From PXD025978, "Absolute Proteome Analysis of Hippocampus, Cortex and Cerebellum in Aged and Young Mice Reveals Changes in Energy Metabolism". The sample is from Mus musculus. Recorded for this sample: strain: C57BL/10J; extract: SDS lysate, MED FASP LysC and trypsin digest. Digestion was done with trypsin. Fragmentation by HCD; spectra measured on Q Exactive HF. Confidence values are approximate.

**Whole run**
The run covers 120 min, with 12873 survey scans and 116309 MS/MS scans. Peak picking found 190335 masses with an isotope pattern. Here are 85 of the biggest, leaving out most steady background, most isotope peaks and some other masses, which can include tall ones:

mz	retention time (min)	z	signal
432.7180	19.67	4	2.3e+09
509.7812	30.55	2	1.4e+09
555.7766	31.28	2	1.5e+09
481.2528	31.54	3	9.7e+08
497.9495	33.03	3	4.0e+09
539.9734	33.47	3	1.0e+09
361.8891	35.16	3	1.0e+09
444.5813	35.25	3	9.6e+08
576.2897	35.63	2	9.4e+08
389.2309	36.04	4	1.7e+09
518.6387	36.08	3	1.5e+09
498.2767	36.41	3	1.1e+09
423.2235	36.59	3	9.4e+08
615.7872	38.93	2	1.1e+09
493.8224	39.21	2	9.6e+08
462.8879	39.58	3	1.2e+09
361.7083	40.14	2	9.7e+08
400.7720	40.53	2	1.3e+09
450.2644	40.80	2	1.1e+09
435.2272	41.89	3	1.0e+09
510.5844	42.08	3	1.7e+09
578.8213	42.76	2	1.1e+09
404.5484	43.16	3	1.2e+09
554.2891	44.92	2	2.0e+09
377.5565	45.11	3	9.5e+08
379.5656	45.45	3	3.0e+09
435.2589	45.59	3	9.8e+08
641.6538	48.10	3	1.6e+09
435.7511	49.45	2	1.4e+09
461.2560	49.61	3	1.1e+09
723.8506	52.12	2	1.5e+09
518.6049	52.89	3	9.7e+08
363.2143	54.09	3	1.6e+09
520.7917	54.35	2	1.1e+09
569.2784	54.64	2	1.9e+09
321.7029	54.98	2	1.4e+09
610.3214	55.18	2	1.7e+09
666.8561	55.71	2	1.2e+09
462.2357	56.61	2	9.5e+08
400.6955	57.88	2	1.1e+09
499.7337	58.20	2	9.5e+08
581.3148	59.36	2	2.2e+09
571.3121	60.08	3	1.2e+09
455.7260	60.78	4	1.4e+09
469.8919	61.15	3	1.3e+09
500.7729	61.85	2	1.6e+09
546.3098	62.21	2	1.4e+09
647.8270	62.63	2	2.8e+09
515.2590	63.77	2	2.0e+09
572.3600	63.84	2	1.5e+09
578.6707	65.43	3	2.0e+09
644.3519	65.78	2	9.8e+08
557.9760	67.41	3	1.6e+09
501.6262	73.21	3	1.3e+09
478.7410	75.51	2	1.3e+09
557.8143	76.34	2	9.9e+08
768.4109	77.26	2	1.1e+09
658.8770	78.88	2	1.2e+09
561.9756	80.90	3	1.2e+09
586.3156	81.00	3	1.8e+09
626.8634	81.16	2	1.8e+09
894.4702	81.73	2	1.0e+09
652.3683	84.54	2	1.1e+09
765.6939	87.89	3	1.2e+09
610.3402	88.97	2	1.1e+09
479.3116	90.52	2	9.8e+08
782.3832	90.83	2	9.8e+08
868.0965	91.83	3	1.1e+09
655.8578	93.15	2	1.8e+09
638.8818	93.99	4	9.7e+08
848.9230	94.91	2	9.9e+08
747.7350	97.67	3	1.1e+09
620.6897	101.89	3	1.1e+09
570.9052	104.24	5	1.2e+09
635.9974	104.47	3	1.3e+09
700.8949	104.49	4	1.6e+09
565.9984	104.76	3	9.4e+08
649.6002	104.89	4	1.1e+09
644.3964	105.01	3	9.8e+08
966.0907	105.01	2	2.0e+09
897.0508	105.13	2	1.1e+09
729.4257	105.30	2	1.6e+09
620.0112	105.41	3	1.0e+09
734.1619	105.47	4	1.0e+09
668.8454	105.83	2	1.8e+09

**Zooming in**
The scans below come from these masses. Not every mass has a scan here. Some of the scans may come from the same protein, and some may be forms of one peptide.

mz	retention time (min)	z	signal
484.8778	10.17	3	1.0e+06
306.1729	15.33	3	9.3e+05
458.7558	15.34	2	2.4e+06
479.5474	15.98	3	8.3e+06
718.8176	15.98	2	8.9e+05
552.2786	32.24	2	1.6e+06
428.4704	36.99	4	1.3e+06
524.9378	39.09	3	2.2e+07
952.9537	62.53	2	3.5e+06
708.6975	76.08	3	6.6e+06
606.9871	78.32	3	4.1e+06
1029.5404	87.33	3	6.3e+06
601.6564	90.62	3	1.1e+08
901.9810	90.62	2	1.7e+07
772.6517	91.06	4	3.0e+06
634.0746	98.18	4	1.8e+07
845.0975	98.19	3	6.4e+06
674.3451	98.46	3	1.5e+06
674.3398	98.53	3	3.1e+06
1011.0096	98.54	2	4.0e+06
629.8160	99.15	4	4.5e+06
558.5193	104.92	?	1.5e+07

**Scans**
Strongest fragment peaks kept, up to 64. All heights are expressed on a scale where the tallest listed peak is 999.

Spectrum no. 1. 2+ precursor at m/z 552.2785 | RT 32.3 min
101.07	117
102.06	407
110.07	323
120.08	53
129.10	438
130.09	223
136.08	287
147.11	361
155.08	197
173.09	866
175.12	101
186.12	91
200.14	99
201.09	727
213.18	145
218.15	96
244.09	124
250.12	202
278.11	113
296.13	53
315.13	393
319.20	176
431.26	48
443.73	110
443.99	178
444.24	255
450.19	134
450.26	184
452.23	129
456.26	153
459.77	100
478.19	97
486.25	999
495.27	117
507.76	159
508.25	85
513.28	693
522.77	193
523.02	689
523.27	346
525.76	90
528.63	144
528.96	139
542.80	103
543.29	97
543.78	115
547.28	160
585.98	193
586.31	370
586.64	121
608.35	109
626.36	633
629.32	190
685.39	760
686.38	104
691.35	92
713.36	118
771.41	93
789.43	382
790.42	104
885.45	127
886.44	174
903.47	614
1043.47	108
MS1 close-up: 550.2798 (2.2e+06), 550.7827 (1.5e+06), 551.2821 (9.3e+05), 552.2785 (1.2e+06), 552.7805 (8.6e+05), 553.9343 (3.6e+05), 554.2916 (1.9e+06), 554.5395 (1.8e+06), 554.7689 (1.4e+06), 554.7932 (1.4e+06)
Proposed sequence: AENYLGHTAK (99%)
Source protein: Stress-70 protein, mitochondrial (Hspa9, P38647)
Peak identities: a2 at 173.09 | b2 at 201.09 | y5 at 513.28 | y6 at 626.36 | y8 at 903.47 | y1-H2O at 129.10 | imm(E) at 102.06 | b3 at 315.13 | y7 at 789.43 | y1 at 147.11 | imm(H) at 110.07 | imm(Y) at 136.08 | y1-NH3 at 130.09 | internal NY-CO at 250.12 | y3 at 319.20 | y8-NH3 at 886.44 | y9-H2O 2+ at 507.76 | y4 at 456.26 | a4 at 450.19 | y8 2+ at 452.23 | y8-H2O at 885.45 | internal EN at 244.09 | y5-H2O at 495.27 | internal NY at 278.11 | y8-NH3 2+ at 443.73 | y6-H2O at 608.35 | y2-H2O at 200.14 | b4 at 478.19 | y2 at 218.15 | y7-H2O at 771.41 | y9-NH3 2+ at 508.25 | internal GHT at 296.13

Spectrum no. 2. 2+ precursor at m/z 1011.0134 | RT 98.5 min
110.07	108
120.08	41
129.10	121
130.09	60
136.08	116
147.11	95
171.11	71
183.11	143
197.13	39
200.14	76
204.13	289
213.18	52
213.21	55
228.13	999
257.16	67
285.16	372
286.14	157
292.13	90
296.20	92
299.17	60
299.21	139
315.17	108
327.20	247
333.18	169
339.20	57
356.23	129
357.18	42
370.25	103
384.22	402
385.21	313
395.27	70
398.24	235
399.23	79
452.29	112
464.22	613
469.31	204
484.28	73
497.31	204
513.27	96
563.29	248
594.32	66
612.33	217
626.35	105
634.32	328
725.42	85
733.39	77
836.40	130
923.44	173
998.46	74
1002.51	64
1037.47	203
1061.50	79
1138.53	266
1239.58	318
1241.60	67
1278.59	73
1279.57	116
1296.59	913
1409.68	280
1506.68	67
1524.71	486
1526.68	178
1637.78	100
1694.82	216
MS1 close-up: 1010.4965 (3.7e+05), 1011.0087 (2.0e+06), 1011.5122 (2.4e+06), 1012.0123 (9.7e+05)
Proposed sequence: GAVVGIDLGTTNSCVAVMEGK (90%)
Source protein: Stress-70 protein, mitochondrial (Hspa9, P38647)
Peak identities: b3 at 228.13 | y13 at 1296.59 | y4 at 464.22 | y15 at 1524.71 | b5 at 384.22 | y6 at 634.32 | y12 at 1239.58 | internal VGID at 385.21 | y2 at 204.13 | y14 at 1409.68 | y11 at 1138.53 | y5 at 563.29 | b4 at 327.20 | b7 at 612.33 | y17 at 1694.82 | a6 at 469.31 | b6 at 497.31 | y10 at 1037.47 | y9 at 923.44 | y3 at 333.18 | internal GID at 286.14 | a4 at 299.21 | y8 at 836.40 | a5 at 356.23 | y1-H2O at 129.10 | y13-NH3 at 1279.57 | y3-H2O at 315.17 | y16 at 1637.78 | y1 at 147.11 | b8 at 725.42 | y7 at 733.39 | a3 at 200.14 | y13-H2O at 1278.59 | internal AV at 171.11 | y15-H2O at 1506.68 | b7-H2O at 594.32 | p-NH3 2+ at 1002.51 | y1-NH3 at 130.09

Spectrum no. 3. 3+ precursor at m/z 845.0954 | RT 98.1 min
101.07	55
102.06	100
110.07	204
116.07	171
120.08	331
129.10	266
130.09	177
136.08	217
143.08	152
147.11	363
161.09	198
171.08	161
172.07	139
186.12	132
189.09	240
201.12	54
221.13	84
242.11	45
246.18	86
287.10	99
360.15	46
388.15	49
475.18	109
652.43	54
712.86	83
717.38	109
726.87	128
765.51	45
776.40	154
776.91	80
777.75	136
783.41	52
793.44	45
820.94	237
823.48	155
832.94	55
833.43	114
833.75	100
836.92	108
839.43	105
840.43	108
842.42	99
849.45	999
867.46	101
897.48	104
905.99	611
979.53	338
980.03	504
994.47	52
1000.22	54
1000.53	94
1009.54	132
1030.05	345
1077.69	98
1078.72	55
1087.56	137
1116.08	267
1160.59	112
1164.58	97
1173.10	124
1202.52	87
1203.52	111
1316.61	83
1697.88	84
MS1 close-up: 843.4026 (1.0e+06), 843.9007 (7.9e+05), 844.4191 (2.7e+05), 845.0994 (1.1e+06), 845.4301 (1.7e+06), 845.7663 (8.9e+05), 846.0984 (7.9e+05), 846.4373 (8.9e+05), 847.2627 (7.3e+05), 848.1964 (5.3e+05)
Proposed sequence: STNGDTFLGGEDFDQALLRHIVK (99%)
Source protein: Stress-70 protein, mitochondrial (Hspa9, P38647)
Peak identities: y15 2+ at 849.45 | y16 2+ at 905.99 | y17 2+ isotope at 980.03 | y1 at 147.11 | y18 2+ at 1030.05 | y17 2+ at 979.53 | imm(F) at 120.08 | y20 2+ at 1116.08 | y1-H2O at 129.10 | b2 at 189.09 | y14 2+ at 820.94 | imm(H) at 110.07 | a2 at 161.09 | y1-NH3 at 130.09 | b2-H2O at 171.08 | internal NG at 172.07 | y19 2+ at 1087.56 | y21 2+ at 1173.10 | b5 at 475.18 | y16-NH3 2+ at 897.48 | imm(E) at 102.06 | internal NGD at 287.10 | y9 at 1077.69 | y21-NH3 2+ at 1164.58 | y2 at 246.18 | imm(Q) at 101.07 | y5 at 652.43 | internal TNGD at 388.15 | b4 at 360.15 | y6 at 765.51

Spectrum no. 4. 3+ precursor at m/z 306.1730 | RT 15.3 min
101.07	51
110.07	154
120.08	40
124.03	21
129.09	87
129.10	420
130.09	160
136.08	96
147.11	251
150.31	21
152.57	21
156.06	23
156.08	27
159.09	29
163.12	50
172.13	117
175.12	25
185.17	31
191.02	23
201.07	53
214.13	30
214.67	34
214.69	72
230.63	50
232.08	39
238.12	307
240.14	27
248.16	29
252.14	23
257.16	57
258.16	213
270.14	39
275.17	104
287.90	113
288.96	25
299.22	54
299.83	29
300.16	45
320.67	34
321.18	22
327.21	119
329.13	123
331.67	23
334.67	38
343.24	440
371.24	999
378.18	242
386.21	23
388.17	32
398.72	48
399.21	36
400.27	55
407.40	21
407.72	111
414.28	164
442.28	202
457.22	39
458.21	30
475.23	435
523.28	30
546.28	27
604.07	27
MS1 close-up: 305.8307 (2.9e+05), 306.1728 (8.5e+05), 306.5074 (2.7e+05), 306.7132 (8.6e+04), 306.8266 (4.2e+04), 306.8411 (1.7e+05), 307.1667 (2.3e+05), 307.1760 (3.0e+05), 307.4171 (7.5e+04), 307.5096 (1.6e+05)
Proposed sequence: RTIAPCQK (99%)
Source protein: Stress-70 protein, mitochondrial (Hspa9, P38647)
Peak identities: b3 at 371.24 | a3 at 343.24 | y4 at 475.23 | y1-H2O at 129.10 | y4 2+ at 238.12 | y1 at 147.11 | y3 at 378.18 | b2 at 258.16 | b4 at 442.28 | a4 at 414.28 | y1-NH3 at 130.09 | internal PCQ at 329.13 | y2 at 275.17 | y2-H2O at 257.16 | internal PC at 201.07 | imm(Q) at 101.07 | internal CQ at 232.08 | y4-H2O at 457.22 | y4-NH3 at 458.21 | y5 at 546.28

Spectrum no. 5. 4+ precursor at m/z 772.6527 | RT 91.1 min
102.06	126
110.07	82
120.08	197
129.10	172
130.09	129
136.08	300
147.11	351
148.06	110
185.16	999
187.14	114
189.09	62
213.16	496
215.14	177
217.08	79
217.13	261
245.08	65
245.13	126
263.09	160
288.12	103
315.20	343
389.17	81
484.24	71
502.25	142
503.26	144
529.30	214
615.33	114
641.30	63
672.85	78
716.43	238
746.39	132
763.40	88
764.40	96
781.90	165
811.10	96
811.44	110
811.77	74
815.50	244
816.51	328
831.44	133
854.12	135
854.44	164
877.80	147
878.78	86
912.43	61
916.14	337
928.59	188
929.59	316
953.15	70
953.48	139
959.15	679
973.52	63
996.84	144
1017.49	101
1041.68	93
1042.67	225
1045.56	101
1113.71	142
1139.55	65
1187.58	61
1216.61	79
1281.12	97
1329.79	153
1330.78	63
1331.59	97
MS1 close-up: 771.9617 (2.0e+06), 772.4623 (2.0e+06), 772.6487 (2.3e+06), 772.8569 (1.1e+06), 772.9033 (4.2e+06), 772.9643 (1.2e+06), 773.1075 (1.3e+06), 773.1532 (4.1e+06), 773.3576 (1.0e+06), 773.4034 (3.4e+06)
Proposed sequence: VLEN[+0.9840]AEGARTTPSVVAFTADGERLVGMPAK (65%)
Source protein: Stress-70 protein, mitochondrial (Hspa9, P38647), if the peptide is right
Peak identities: a2 at 185.16 | y28 3+ at 959.15 | b2 at 213.16 | y1 at 147.11 | y3 at 315.20 | y27 3+ at 916.14 | y10 2+ at 529.30 | imm(F) at 120.08 | y1-H2O at 129.10 | y15 2+ at 781.90 | y26 3+ at 877.80 | y29 3+ at 996.84 | y5 at 503.26 | y25 3+ at 854.12 | y16 2+ at 831.44 | y14 2+ at 746.39 | y1-NH3 at 130.09 | imm(E) at 102.06 | internal TAD at 288.12 | y24 3+ at 811.10 | b15 2+ at 763.40 | internal EN[+0.9840]-CO at 217.08 | y13 2+ at 672.85 | internal EN[+0.9840] at 245.08

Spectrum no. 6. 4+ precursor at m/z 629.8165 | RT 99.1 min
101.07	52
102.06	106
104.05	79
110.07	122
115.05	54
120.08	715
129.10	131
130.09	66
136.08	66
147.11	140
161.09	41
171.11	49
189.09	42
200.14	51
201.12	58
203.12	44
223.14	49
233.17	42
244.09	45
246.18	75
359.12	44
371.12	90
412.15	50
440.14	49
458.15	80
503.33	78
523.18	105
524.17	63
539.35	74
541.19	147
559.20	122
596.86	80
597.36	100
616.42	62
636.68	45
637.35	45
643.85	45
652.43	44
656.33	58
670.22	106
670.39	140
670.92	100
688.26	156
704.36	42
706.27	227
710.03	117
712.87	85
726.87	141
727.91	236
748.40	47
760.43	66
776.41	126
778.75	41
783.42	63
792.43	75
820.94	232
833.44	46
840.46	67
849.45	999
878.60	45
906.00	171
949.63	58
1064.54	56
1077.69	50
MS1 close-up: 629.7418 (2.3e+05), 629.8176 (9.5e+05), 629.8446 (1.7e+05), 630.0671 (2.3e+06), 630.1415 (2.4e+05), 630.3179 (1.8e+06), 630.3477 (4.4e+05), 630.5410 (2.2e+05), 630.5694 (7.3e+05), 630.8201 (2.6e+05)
Compared with scan 3, the neutral mass is about 17.03 Da lighter. Shared peaks include that scan's b2, y1, y2, y5, y9, y14 2+, y15 2+ and y16 2+. Moved by the same mass: that scan's b5 to 458.15.
Proposed sequence: STN[-17.0265]GDTFLGGEDFDQALLRHIVK (70%)
Source protein: Stress-70 protein, mitochondrial (Hspa9, P38647), if the peptide is right
Peak identities: y15 2+ at 849.45 | imm(F) at 120.08 | y12 2+ at 727.91 | y14 2+ at 820.94 | b7 at 706.27 | y16 2+ at 906.00 | b7-H2O at 688.26 | b6-H2O at 541.19 | y11 2+ at 670.39 | y1 at 147.11 | y1-H2O at 129.10 | b6 at 559.20 | imm(H) at 110.07 | imm(E) at 102.06 | y10 2+ isotope at 597.36 | internal TN[-17.0265]GD at 371.12 | b5 at 458.15 | y10 2+ at 596.86 | y13 2+ at 792.43 | y2 at 246.18 | y9 2+ at 539.35 | y15-H2O 2+ at 840.46 | y1-NH3 at 130.09 | y13-H2O 2+ at 783.42 | y8 at 949.63 | internal GG at 115.05 | imm(Q) at 101.07 | y9 at 1077.69 | b5-H2O at 440.14 | internal LG at 171.11 | y7 at 878.60 | internal DQ at 244.09 | internal GGED at 359.12 | y5 at 652.43 | b2 at 189.09 | a2 at 161.09

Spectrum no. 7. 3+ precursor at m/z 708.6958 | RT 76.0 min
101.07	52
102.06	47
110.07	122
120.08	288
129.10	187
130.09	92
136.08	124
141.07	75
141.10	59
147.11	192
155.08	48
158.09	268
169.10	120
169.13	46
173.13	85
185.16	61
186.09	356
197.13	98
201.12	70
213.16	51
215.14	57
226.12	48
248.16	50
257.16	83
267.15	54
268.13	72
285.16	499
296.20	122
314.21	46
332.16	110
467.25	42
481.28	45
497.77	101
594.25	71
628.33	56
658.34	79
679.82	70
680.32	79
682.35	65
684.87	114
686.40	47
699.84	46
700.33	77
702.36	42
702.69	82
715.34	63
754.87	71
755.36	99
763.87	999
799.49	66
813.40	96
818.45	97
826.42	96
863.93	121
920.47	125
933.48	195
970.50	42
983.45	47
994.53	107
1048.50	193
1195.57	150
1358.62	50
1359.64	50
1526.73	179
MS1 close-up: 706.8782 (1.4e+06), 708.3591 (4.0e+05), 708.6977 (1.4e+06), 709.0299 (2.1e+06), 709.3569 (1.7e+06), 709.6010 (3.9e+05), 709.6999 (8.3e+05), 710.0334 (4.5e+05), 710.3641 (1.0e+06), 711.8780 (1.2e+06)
Proposed sequence: NAVITVPAYFN[+0.9840]DSQRQATK (99%)
Source protein: Stress-70 protein, mitochondrial (Hspa9, P38647) (or a close relative)
Peak identities: y13 2+ at 763.87 | b3 at 285.16 | b2 at 186.09 | imm(F) at 120.08 | a2 at 158.09 | y8 at 933.48 | y9 at 1048.50 | y1 at 147.11 | y1-H2O at 129.10 | y13 at 1526.73 | y10 at 1195.57 | y16 2+ at 920.47 | imm(Y) at 136.08 | internal VIT-H2O at 296.20 | y15 2+ at 863.93 | internal PA at 169.10 | internal PAY at 332.16 | y13-NH3 2+ at 755.36 | internal VP at 197.13 | y7 at 818.45 | y14 2+ at 813.40 | y1-NH3 at 130.09 | internal TV-CO at 173.13 | a3 at 257.16 | p-H2O 3+ at 702.69 | y11 2+ isotope at 680.32 | b3-NH3 at 268.13 | y13-H2O 2+ at 754.87 | internal PAYFN[+0.9840] at 594.25 | internal TV at 201.12 | y11 2+ at 679.82 | y12 2+ at 715.34 | internal VI-CO at 185.16 | internal PA-CO at 141.10 | internal IT at 215.14 | b3-H2O at 267.15 | imm(Q) at 101.07 | internal VI at 213.16 | y2 at 248.16 | internal VIT at 314.21 | internal VP-CO at 169.13 | b5-H2O at 481.28

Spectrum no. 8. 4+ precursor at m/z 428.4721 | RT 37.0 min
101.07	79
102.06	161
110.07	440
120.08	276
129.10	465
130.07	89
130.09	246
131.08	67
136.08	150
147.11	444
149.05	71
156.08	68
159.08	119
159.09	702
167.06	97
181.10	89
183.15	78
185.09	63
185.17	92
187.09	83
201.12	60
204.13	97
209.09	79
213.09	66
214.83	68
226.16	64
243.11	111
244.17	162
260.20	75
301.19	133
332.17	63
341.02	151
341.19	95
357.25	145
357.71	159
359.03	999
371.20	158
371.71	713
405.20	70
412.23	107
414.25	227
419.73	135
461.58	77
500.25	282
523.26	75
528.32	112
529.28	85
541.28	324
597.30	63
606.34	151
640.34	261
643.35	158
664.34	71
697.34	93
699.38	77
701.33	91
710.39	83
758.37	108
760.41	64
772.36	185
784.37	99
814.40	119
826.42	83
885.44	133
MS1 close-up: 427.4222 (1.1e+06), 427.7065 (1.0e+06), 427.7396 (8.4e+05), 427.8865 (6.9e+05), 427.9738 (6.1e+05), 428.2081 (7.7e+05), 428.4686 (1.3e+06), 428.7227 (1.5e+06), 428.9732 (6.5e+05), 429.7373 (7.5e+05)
Proposed sequence: IVRASN[+0.9840]GDAWVEAHGK (90%)
Source protein: Stress-70 protein, mitochondrial (Hspa9, P38647)
Peak identities: imm(W) at 159.09 | y1-H2O at 129.10 | y1 at 147.11 | imm(H) at 110.07 | y5 at 541.28 | y14 3+ at 500.25 | y6 at 640.34 | y1-NH3 at 130.09 | imm(E) at 102.06 | b9 at 885.44 | b8 at 814.40 | y4 at 412.23 | y2 at 204.13 | y3 at 341.19 | a2 at 185.17 | y5 3+ at 181.10 | y7 at 826.42 | b7 at 699.38 | y5-H2O at 523.26 | y7-NH3 2+ at 405.20

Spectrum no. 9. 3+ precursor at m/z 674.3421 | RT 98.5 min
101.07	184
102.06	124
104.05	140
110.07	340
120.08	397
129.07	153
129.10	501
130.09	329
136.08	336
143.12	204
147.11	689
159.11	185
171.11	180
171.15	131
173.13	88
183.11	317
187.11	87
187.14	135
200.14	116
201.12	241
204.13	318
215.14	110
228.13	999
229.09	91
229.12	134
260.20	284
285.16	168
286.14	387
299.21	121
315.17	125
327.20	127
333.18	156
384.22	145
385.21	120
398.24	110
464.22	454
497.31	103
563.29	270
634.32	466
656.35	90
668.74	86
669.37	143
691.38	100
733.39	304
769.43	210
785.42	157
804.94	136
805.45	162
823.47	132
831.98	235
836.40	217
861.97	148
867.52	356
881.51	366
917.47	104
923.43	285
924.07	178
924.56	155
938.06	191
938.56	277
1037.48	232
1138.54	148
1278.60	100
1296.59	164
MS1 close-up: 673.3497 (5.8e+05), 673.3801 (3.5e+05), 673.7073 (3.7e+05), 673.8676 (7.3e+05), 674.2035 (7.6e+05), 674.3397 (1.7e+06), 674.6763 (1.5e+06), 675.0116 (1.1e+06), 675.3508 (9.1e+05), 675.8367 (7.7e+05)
The same neutral mass as scan 2, at another charge and at about the same time. Recurring here: scan 2's y4, y5, y6, y7, y8, y9, y10 and y13.
Proposed sequence: GAVVGIDLGTTNSCVAVMEGK (99%)
Source protein: Stress-70 protein, mitochondrial (Hspa9, P38647)
Peak identities: b3 at 228.13 | y1 at 147.11 | y1-H2O at 129.10 | y6 at 634.32 | y4 at 464.22 | internal GID at 286.14 | y1-NH3 at 130.09 | y2 at 204.13 | y7 at 733.39 | y9 at 923.43 | y5 at 563.29 | internal ID-CO at 201.12 | y10 at 1037.48 | y8 at 836.40 | internal AV-CO at 143.12 | a2 at 101.07 | internal AV at 171.11 | y13 at 1296.59 | y3 at 333.18 | b2 at 129.07 | b5 at 384.22 | imm(M) at 104.05 | internal ID at 229.12 | b4 at 327.20 | y3-H2O at 315.17 | imm(E) at 102.06 | a4 at 299.21 | internal VGID at 385.21 | a3 at 200.14 | b6 at 497.31 | y13-H2O at 1278.60 | y2-NH3 at 187.11

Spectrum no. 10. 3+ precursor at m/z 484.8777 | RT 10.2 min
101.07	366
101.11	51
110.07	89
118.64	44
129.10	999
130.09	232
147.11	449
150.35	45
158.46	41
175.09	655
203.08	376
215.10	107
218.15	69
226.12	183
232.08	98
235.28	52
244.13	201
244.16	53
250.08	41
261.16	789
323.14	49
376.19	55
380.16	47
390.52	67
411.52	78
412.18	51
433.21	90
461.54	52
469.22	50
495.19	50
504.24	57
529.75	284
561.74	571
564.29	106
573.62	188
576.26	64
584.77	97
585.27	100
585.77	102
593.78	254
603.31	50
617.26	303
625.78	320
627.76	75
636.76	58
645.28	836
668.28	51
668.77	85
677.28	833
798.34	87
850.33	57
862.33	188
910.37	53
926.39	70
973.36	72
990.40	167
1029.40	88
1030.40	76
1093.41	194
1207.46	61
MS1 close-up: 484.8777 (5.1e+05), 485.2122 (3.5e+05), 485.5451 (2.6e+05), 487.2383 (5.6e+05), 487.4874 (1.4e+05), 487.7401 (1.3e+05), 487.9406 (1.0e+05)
Proposed sequence: VCQGEREM[+15.9949]AGDNK (99%)
Source protein: Stress-70 protein, mitochondrial (Hspa9, P38647)
Peak identities: y1-H2O at 129.10 | y12-CH4SO 2+ at 645.28 | y12 2+ at 677.28 | y2 at 261.16 | a2 at 175.09 | y10 2+ at 561.74 | y1 at 147.11 | b2 at 203.08 | imm(Q) at 101.07 | y11 2+ at 625.78 | y11-NH3 2+ at 617.26 | y10-CH4SO 2+ at 529.75 | y11-CH4SO 2+ at 593.78 | y1-NH3 at 130.09 | y2-NH3 at 244.13 | internal CQ at 232.08 | y4 at 433.21 | y12-NH3 2+ at 668.77 | y5 at 504.24 | y3 at 376.19 | y12-H2O 2+ at 668.28 | imm(K) at 101.11

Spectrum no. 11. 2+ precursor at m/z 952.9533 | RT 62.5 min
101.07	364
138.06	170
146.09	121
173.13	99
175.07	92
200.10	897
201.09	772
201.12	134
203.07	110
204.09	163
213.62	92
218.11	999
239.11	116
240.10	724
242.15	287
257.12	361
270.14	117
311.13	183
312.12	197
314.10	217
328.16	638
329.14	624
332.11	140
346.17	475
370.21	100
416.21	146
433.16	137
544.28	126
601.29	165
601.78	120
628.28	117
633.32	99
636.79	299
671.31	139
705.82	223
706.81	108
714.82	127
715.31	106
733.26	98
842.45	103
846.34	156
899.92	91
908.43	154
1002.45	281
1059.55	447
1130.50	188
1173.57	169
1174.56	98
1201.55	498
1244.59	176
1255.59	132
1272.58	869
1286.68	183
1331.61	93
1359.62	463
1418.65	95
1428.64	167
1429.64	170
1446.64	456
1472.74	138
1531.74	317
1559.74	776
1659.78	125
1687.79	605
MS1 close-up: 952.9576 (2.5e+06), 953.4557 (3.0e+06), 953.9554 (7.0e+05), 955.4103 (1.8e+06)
Proposed sequence: DSETGENIRQAASSLQQA (99%)
Source protein: Stress-70 protein, mitochondrial (Hspa9, P38647)
Peak identities: y2 at 218.11 | y2-H2O at 200.10 | b12 at 1272.58 | b15 at 1559.74 | y2-NH3 at 201.09 | y3-H2O at 328.16 | y3-NH3 at 329.14 | b16 at 1687.79 | b11 at 1201.55 | y3 at 346.17 | b13 at 1359.62 | b14 at 1446.64 | y10 at 1059.55 | imm(Q) at 101.07 | internal QQ at 257.12 | a15 at 1531.74 | b12 2+ at 636.79 | internal LQ at 242.15 | b9 at 1002.45 | b3-H2O at 314.10 | b10 at 1130.50 | y12 at 1286.68 | a12 at 1244.59 | b14-H2O isotope at 1429.64 | b14-H2O at 1428.64 | b8 at 846.34 | b17 2+ at 908.43 | internal SSLQ at 416.21 | b3 at 332.11 | b13-H2O 2+ at 671.31 | y14 at 1472.74 | b4 at 433.16 | internal SL at 201.12 | b14-H2O 2+ at 714.82 | a16 at 1659.78 | b12-NH3 2+ at 628.28 | b2 at 203.07 | b14-NH3 2+ at 715.31 | internal LQQ at 370.21 | internal SL-CO at 173.13 | y6 at 633.32 | b7 at 733.26 | a14 at 1418.65 | a13 at 1331.61 | a2 at 175.07 | b17-NH3 2+ at 899.92

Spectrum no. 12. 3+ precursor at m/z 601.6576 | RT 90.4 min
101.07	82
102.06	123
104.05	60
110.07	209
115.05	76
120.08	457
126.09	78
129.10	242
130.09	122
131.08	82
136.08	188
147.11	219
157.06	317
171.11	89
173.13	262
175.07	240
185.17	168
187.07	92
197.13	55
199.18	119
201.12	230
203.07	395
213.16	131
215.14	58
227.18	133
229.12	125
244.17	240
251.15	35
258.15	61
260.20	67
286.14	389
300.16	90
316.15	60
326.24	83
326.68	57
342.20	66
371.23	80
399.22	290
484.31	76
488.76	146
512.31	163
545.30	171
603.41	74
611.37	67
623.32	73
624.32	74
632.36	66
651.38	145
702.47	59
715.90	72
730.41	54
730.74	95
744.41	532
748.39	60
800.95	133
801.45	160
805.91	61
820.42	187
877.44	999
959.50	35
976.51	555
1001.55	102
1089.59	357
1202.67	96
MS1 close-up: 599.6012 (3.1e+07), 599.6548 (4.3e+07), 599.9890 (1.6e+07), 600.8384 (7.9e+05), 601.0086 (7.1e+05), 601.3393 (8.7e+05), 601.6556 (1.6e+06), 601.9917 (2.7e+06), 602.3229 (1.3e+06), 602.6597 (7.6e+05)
Proposed sequence: SDIGEVILVGGMTRMPK (99%)
Source protein: Stress-70 protein, mitochondrial (Hspa9, P38647)
Peak identities: y8 at 877.44 | y9 at 976.51 | y14 2+ at 744.41 | b2 at 203.07 | internal DIG at 286.14 | y10 at 1089.59 | internal IGEV at 399.22 | y1-H2O at 129.10 | a2 at 175.07 | y2 at 244.17 | internal DI-CO at 201.12 | y1 at 147.11 | y7 at 820.42 | y10 2+ at 545.30 | internal VI-CO at 185.17 | y15 2+ isotope at 801.45 | y9 2+ at 488.76 | y12 2+ at 651.38 | y15 2+ at 800.95 | internal IL at 227.18 | internal VI at 213.16 | internal DI at 229.12 | imm(E) at 102.06 | y1-NH3 at 130.09 | internal IL-CO at 199.18 | y11 at 1202.67 | internal GE at 187.07 | internal IGE at 300.16 | internal IG at 171.11 | internal VIL at 326.24 | internal GG at 115.05 | y13 2+ at 715.90 | y5 at 632.36 | internal EVI at 342.20 | b3 at 316.15 | imm(M) at 104.05

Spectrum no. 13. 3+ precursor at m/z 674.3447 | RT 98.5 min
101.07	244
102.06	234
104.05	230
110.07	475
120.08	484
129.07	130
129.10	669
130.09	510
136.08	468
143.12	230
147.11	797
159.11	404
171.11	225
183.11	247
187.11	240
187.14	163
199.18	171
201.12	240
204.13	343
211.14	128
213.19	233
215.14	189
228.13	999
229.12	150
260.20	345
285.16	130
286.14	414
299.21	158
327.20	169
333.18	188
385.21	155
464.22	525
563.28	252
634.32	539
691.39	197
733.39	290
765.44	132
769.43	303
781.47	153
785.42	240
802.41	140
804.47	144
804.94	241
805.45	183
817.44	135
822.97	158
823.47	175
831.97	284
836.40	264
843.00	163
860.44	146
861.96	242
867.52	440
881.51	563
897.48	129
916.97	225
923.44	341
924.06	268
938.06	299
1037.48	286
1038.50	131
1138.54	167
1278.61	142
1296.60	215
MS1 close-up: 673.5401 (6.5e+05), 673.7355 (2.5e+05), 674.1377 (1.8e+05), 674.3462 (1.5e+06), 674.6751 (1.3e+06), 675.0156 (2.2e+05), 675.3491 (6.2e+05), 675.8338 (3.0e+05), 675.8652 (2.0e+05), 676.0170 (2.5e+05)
Same neutral mass as scan 2, at another charge and at about the same time. Shared peaks include that scan's y5, y6, y7, y8, y9, y10, y11 and y13.
Proposed sequence: GAVVGIDLGTTNSCVAVMEGK (90%)
Source protein: Stress-70 protein, mitochondrial (Hspa9, P38647)
Peak identities: b3 at 228.13 | y1 at 147.11 | y1-H2O at 129.10 | y6 at 634.32 | y4 at 464.22 | y1-NH3 at 130.09 | internal GID at 286.14 | y2 at 204.13 | y9 at 923.44 | y7 at 733.39 | y10 at 1037.48 | y8 at 836.40 | y5 at 563.28 | a2 at 101.07 | y2-NH3 at 187.11 | imm(E) at 102.06 | imm(M) at 104.05 | y13 at 1296.60 | y3 at 333.18 | b4 at 327.20 | y11 at 1138.54 | a4 at 299.21 | b2 at 129.07

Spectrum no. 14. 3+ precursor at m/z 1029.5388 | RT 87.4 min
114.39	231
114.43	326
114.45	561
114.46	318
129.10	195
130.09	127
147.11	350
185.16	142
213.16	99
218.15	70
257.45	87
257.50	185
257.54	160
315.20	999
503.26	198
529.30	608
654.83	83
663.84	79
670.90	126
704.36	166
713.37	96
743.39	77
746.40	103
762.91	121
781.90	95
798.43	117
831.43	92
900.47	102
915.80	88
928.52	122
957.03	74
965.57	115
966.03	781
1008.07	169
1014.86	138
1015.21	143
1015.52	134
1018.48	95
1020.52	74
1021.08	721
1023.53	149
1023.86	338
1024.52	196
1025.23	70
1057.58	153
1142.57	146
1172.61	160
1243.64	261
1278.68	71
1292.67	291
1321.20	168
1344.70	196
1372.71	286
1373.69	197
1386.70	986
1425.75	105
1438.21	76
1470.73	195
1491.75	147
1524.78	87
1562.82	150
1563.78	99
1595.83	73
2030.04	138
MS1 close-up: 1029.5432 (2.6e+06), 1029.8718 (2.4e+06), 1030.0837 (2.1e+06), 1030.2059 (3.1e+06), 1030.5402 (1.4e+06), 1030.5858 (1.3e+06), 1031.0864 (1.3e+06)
Proposed sequence: VLENAEGARTTPSVVAFTADGERLVGMPAK (99%)
Source protein: Stress-70 protein, mitochondrial (Hspa9, P38647)
Peak identities: y3 at 315.20 | b27 2+ at 1386.70 | y10 2+ at 529.30 | y1 at 147.11 | p-NH3 3+ at 1023.86 | b25 2+ at 1292.67 | y12 at 1243.64 | y5 at 503.26 | y13 at 1344.70 | b10-NH3 at 1024.52 | y1-H2O at 129.10 | b29 2+ at 1470.73 | b26 2+ at 1321.20 | b14-H2O 2+ at 704.36 | y11 at 1172.61 | y10 at 1057.58 | y15 at 1562.82 | y20 2+ at 1023.53 | y14 at 1491.75 | b11 at 1142.57 | a2 at 185.16 | b20 at 2030.04 | b20 2+ at 1015.52 | y1-NH3 at 130.09 | b15 2+ at 762.91 | b16 2+ at 798.43 | b14 at 1425.75 | y14 2+ at 746.40 | b2 at 213.16 | b14 2+ at 713.37 | y15 2+ at 781.90 | y16 2+ at 831.43 | y27 3+ at 915.80 | b15 at 1524.78 | b13-H2O 2+ at 654.83 | b13 2+ at 663.84 | b16 at 1595.83 | y2 at 218.15

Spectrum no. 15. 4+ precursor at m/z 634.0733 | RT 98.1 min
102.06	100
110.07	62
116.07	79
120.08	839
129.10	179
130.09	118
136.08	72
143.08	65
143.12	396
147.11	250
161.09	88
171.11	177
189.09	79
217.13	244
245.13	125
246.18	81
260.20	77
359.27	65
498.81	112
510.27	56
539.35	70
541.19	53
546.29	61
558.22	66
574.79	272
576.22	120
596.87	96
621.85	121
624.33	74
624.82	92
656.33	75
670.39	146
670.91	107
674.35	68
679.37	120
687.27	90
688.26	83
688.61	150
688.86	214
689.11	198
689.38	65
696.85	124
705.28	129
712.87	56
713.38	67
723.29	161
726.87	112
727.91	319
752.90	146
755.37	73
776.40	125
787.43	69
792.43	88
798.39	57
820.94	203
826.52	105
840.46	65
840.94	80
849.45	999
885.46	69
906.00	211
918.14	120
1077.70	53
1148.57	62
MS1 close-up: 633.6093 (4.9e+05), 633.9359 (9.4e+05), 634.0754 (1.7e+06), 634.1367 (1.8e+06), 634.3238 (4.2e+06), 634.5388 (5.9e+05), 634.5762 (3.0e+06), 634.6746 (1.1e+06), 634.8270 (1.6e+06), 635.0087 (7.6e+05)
The same neutral mass as scan 3, in a different charge state and at about the same time. Shared peaks include scan 3's b2, y1, y2, y9, y14 2+, y15 2+ and y16 2+.
Proposed sequence: STNGDTFLGGEDFDQALLRHIVK (99%)
Source protein: Stress-70 protein, mitochondrial (Hspa9, P38647)
Peak identities: y15 2+ at 849.45 | imm(F) at 120.08 | internal LG-CO at 143.12 | y12 2+ at 727.91 | y1 at 147.11 | y16 2+ at 906.00 | y14 2+ at 820.94 | y1-H2O at 129.10 | internal LG at 171.11 | b7 at 723.29 | b7-H2O at 705.28 | y1-NH3 at 130.09 | imm(E) at 102.06 | y10 2+ at 596.87 | a2 at 161.09 | y13 2+ at 792.43 | y2 at 246.18 | y15-NH3 2+ at 840.94 | b2 at 189.09 | y9 2+ at 539.35 | b6-H2O at 558.22 | y15-H2O 2+ at 840.46 | y3 at 359.27 | imm(H) at 110.07 | y9 at 1077.70

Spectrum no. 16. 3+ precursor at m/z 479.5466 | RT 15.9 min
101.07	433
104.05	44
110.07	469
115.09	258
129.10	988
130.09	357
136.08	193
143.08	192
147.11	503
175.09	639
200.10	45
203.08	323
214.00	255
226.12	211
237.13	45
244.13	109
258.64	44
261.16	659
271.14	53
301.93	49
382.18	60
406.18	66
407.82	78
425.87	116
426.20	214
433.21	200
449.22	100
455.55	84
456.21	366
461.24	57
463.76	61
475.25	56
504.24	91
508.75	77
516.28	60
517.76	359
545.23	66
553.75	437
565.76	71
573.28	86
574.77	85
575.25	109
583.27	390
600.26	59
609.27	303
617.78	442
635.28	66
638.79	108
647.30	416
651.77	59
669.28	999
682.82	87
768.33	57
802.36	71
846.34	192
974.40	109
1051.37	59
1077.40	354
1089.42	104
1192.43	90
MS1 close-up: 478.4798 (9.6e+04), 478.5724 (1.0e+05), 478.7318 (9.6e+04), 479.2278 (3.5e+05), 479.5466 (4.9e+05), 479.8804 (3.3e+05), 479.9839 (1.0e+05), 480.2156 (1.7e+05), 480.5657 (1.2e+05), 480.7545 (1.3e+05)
Compared with scan 10, the neutral mass is about 15.99 Da lighter. Shared peaks include scan 10's b2, y1, y2, y4 and y5. Shifted by that mass, divided by the ion's charge: that scan's y10 2+ to 553.75, y11 2+ to 617.78, y12 2+ to 669.28.
Proposed sequence: VCQGEREMAGDNK (99%)
Source protein: Stress-70 protein, mitochondrial (Hspa9, P38647)
Peak identities: y12 2+ at 669.28 | y1-H2O at 129.10 | y2 at 261.16 | a2 at 175.09 | y1 at 147.11 | y11 2+ at 617.78 | y10 2+ at 553.75 | imm(Q) at 101.07 | y1-NH3 at 130.09 | b2 at 203.08 | y11-NH3 2+ at 609.27 | y4 at 433.21 | y2-NH3 at 244.13 | y5 at 504.24 | b7 at 802.36 | y6 at 635.28 | y10-NH3 2+ at 545.23 | imm(M) at 104.05

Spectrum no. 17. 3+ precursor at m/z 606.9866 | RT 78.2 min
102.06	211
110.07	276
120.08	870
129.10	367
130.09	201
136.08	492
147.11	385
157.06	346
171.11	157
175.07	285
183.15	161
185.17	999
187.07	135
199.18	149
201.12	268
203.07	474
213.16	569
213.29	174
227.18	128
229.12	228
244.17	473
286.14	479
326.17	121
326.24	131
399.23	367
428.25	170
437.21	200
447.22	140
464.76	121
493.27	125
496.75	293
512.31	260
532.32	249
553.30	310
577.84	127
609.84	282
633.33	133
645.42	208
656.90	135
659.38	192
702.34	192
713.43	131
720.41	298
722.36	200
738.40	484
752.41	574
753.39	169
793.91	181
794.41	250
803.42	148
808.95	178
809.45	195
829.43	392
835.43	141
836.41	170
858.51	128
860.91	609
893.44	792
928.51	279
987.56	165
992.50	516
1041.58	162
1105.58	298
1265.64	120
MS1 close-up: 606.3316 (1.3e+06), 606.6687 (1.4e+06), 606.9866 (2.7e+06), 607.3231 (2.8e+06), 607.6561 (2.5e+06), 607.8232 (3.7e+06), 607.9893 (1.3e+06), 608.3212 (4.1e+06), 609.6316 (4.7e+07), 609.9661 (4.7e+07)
Relative to scan 12, the neutral mass is about 15.99 Da heavier. Recurring here: scan 12's b2, y1 and y2. Moved by the same mass, divided by the ion's charge: scan 12's y7 to 836.41, y8 to 893.44, y9 to 992.50, y9 2+ to 496.75, y10 to 1105.58.
Proposed sequence: SDIGEVILVGGM[+15.9949]TRMPK (60%) or SDIGEVILVGGMTRM[+15.9949]PK (40%)
These differ only in where the modification sits.
Source protein: Stress-70 protein, mitochondrial (Hspa9, P38647)
Peak identities (best match): y8 at 893.44 | y14 2+ at 752.41 | y9 at 992.50 | internal DIG at 286.14 | b2 at 203.07 | y2 at 244.17 | y8-CH4SO at 829.43 | y1 at 147.11 | y1-H2O at 129.10 | internal IGEV at 399.23 | y10 2+ at 553.30 | y10 at 1105.58 | y14-CH4SO 2+ at 720.41 | y9 2+ at 496.75 | a2 at 175.07 | y11 2+ at 609.84 | y9-CH4SO at 928.51 | imm(E) at 102.06 | y1-NH3 at 130.09 | b8-H2O at 809.45 | y12 2+ at 659.38 | y15 2+ at 808.95 | y7 at 836.41 | y8 2+ at 447.22 | internal VIL at 326.24 | y11-CH4SO 2+ at 577.84 | y9-CH4SO 2+ at 464.76

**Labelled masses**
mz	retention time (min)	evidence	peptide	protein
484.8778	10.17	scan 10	VCQGEREM[+15.9949]AGDNK	Hspa9
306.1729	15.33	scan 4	RTIAPCQK	Hspa9
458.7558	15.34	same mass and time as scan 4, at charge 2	RTIAPCQK	Hspa9
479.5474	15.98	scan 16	VCQGEREMAGDNK	Hspa9
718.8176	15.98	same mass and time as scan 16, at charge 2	VCQGEREMAGDNK	Hspa9
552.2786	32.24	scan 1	AENYLGHTAK	Hspa9
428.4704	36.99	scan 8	IVRASN[+0.9840]GDAWVEAHGK	Hspa9
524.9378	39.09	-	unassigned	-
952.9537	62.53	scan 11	DSETGENIRQAASSLQQA	Hspa9
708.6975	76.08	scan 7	NAVITVPAYFN[+0.9840]DSQRQATK	Hspa9 (or a close relative)
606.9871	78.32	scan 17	SDIGEVILVGGM[+15.9949]TRMPK (site uncertain)	Hspa9
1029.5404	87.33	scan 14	VLENAEGARTTPSVVAFTADGERLVGMPAK	Hspa9
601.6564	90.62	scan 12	SDIGEVILVGGMTRMPK	Hspa9
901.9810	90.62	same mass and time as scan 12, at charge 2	SDIGEVILVGGMTRMPK	Hspa9
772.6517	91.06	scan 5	VLEN[+0.9840]AEGARTTPSVVAFTADGERLVGMPAK (uncertain)	Hspa9, if the peptide is right
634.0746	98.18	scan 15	STNGDTFLGGEDFDQALLRHIVK	Hspa9
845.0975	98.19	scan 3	STNGDTFLGGEDFDQALLRHIVK	Hspa9
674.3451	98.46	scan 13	GAVVGIDLGTTNSCVAVMEGK	Hspa9
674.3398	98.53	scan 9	GAVVGIDLGTTNSCVAVMEGK	Hspa9
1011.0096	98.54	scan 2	GAVVGIDLGTTNSCVAVMEGK	Hspa9
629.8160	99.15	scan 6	STN[-17.0265]GDTFLGGEDFDQALLRHIVK (uncertain)	Hspa9, if the peptide is right
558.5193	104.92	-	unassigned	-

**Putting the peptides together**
- Scans 1, 2, 3, 4, 7, 8, 9, 10, 11, 12, 13, 14, 15, 16 and 17: 10 peptides of Stress-70 protein, mitochondrial (Hspa9, P38647). These scans cover residues 53-73, 77-106, 144-159, 178-206, 266-288, 361-368, 378-394, 486-498 and 626-643 of its 679 residues. 1 of the peptides could also come from a close relative. Scans 5 and 6 may belong here too.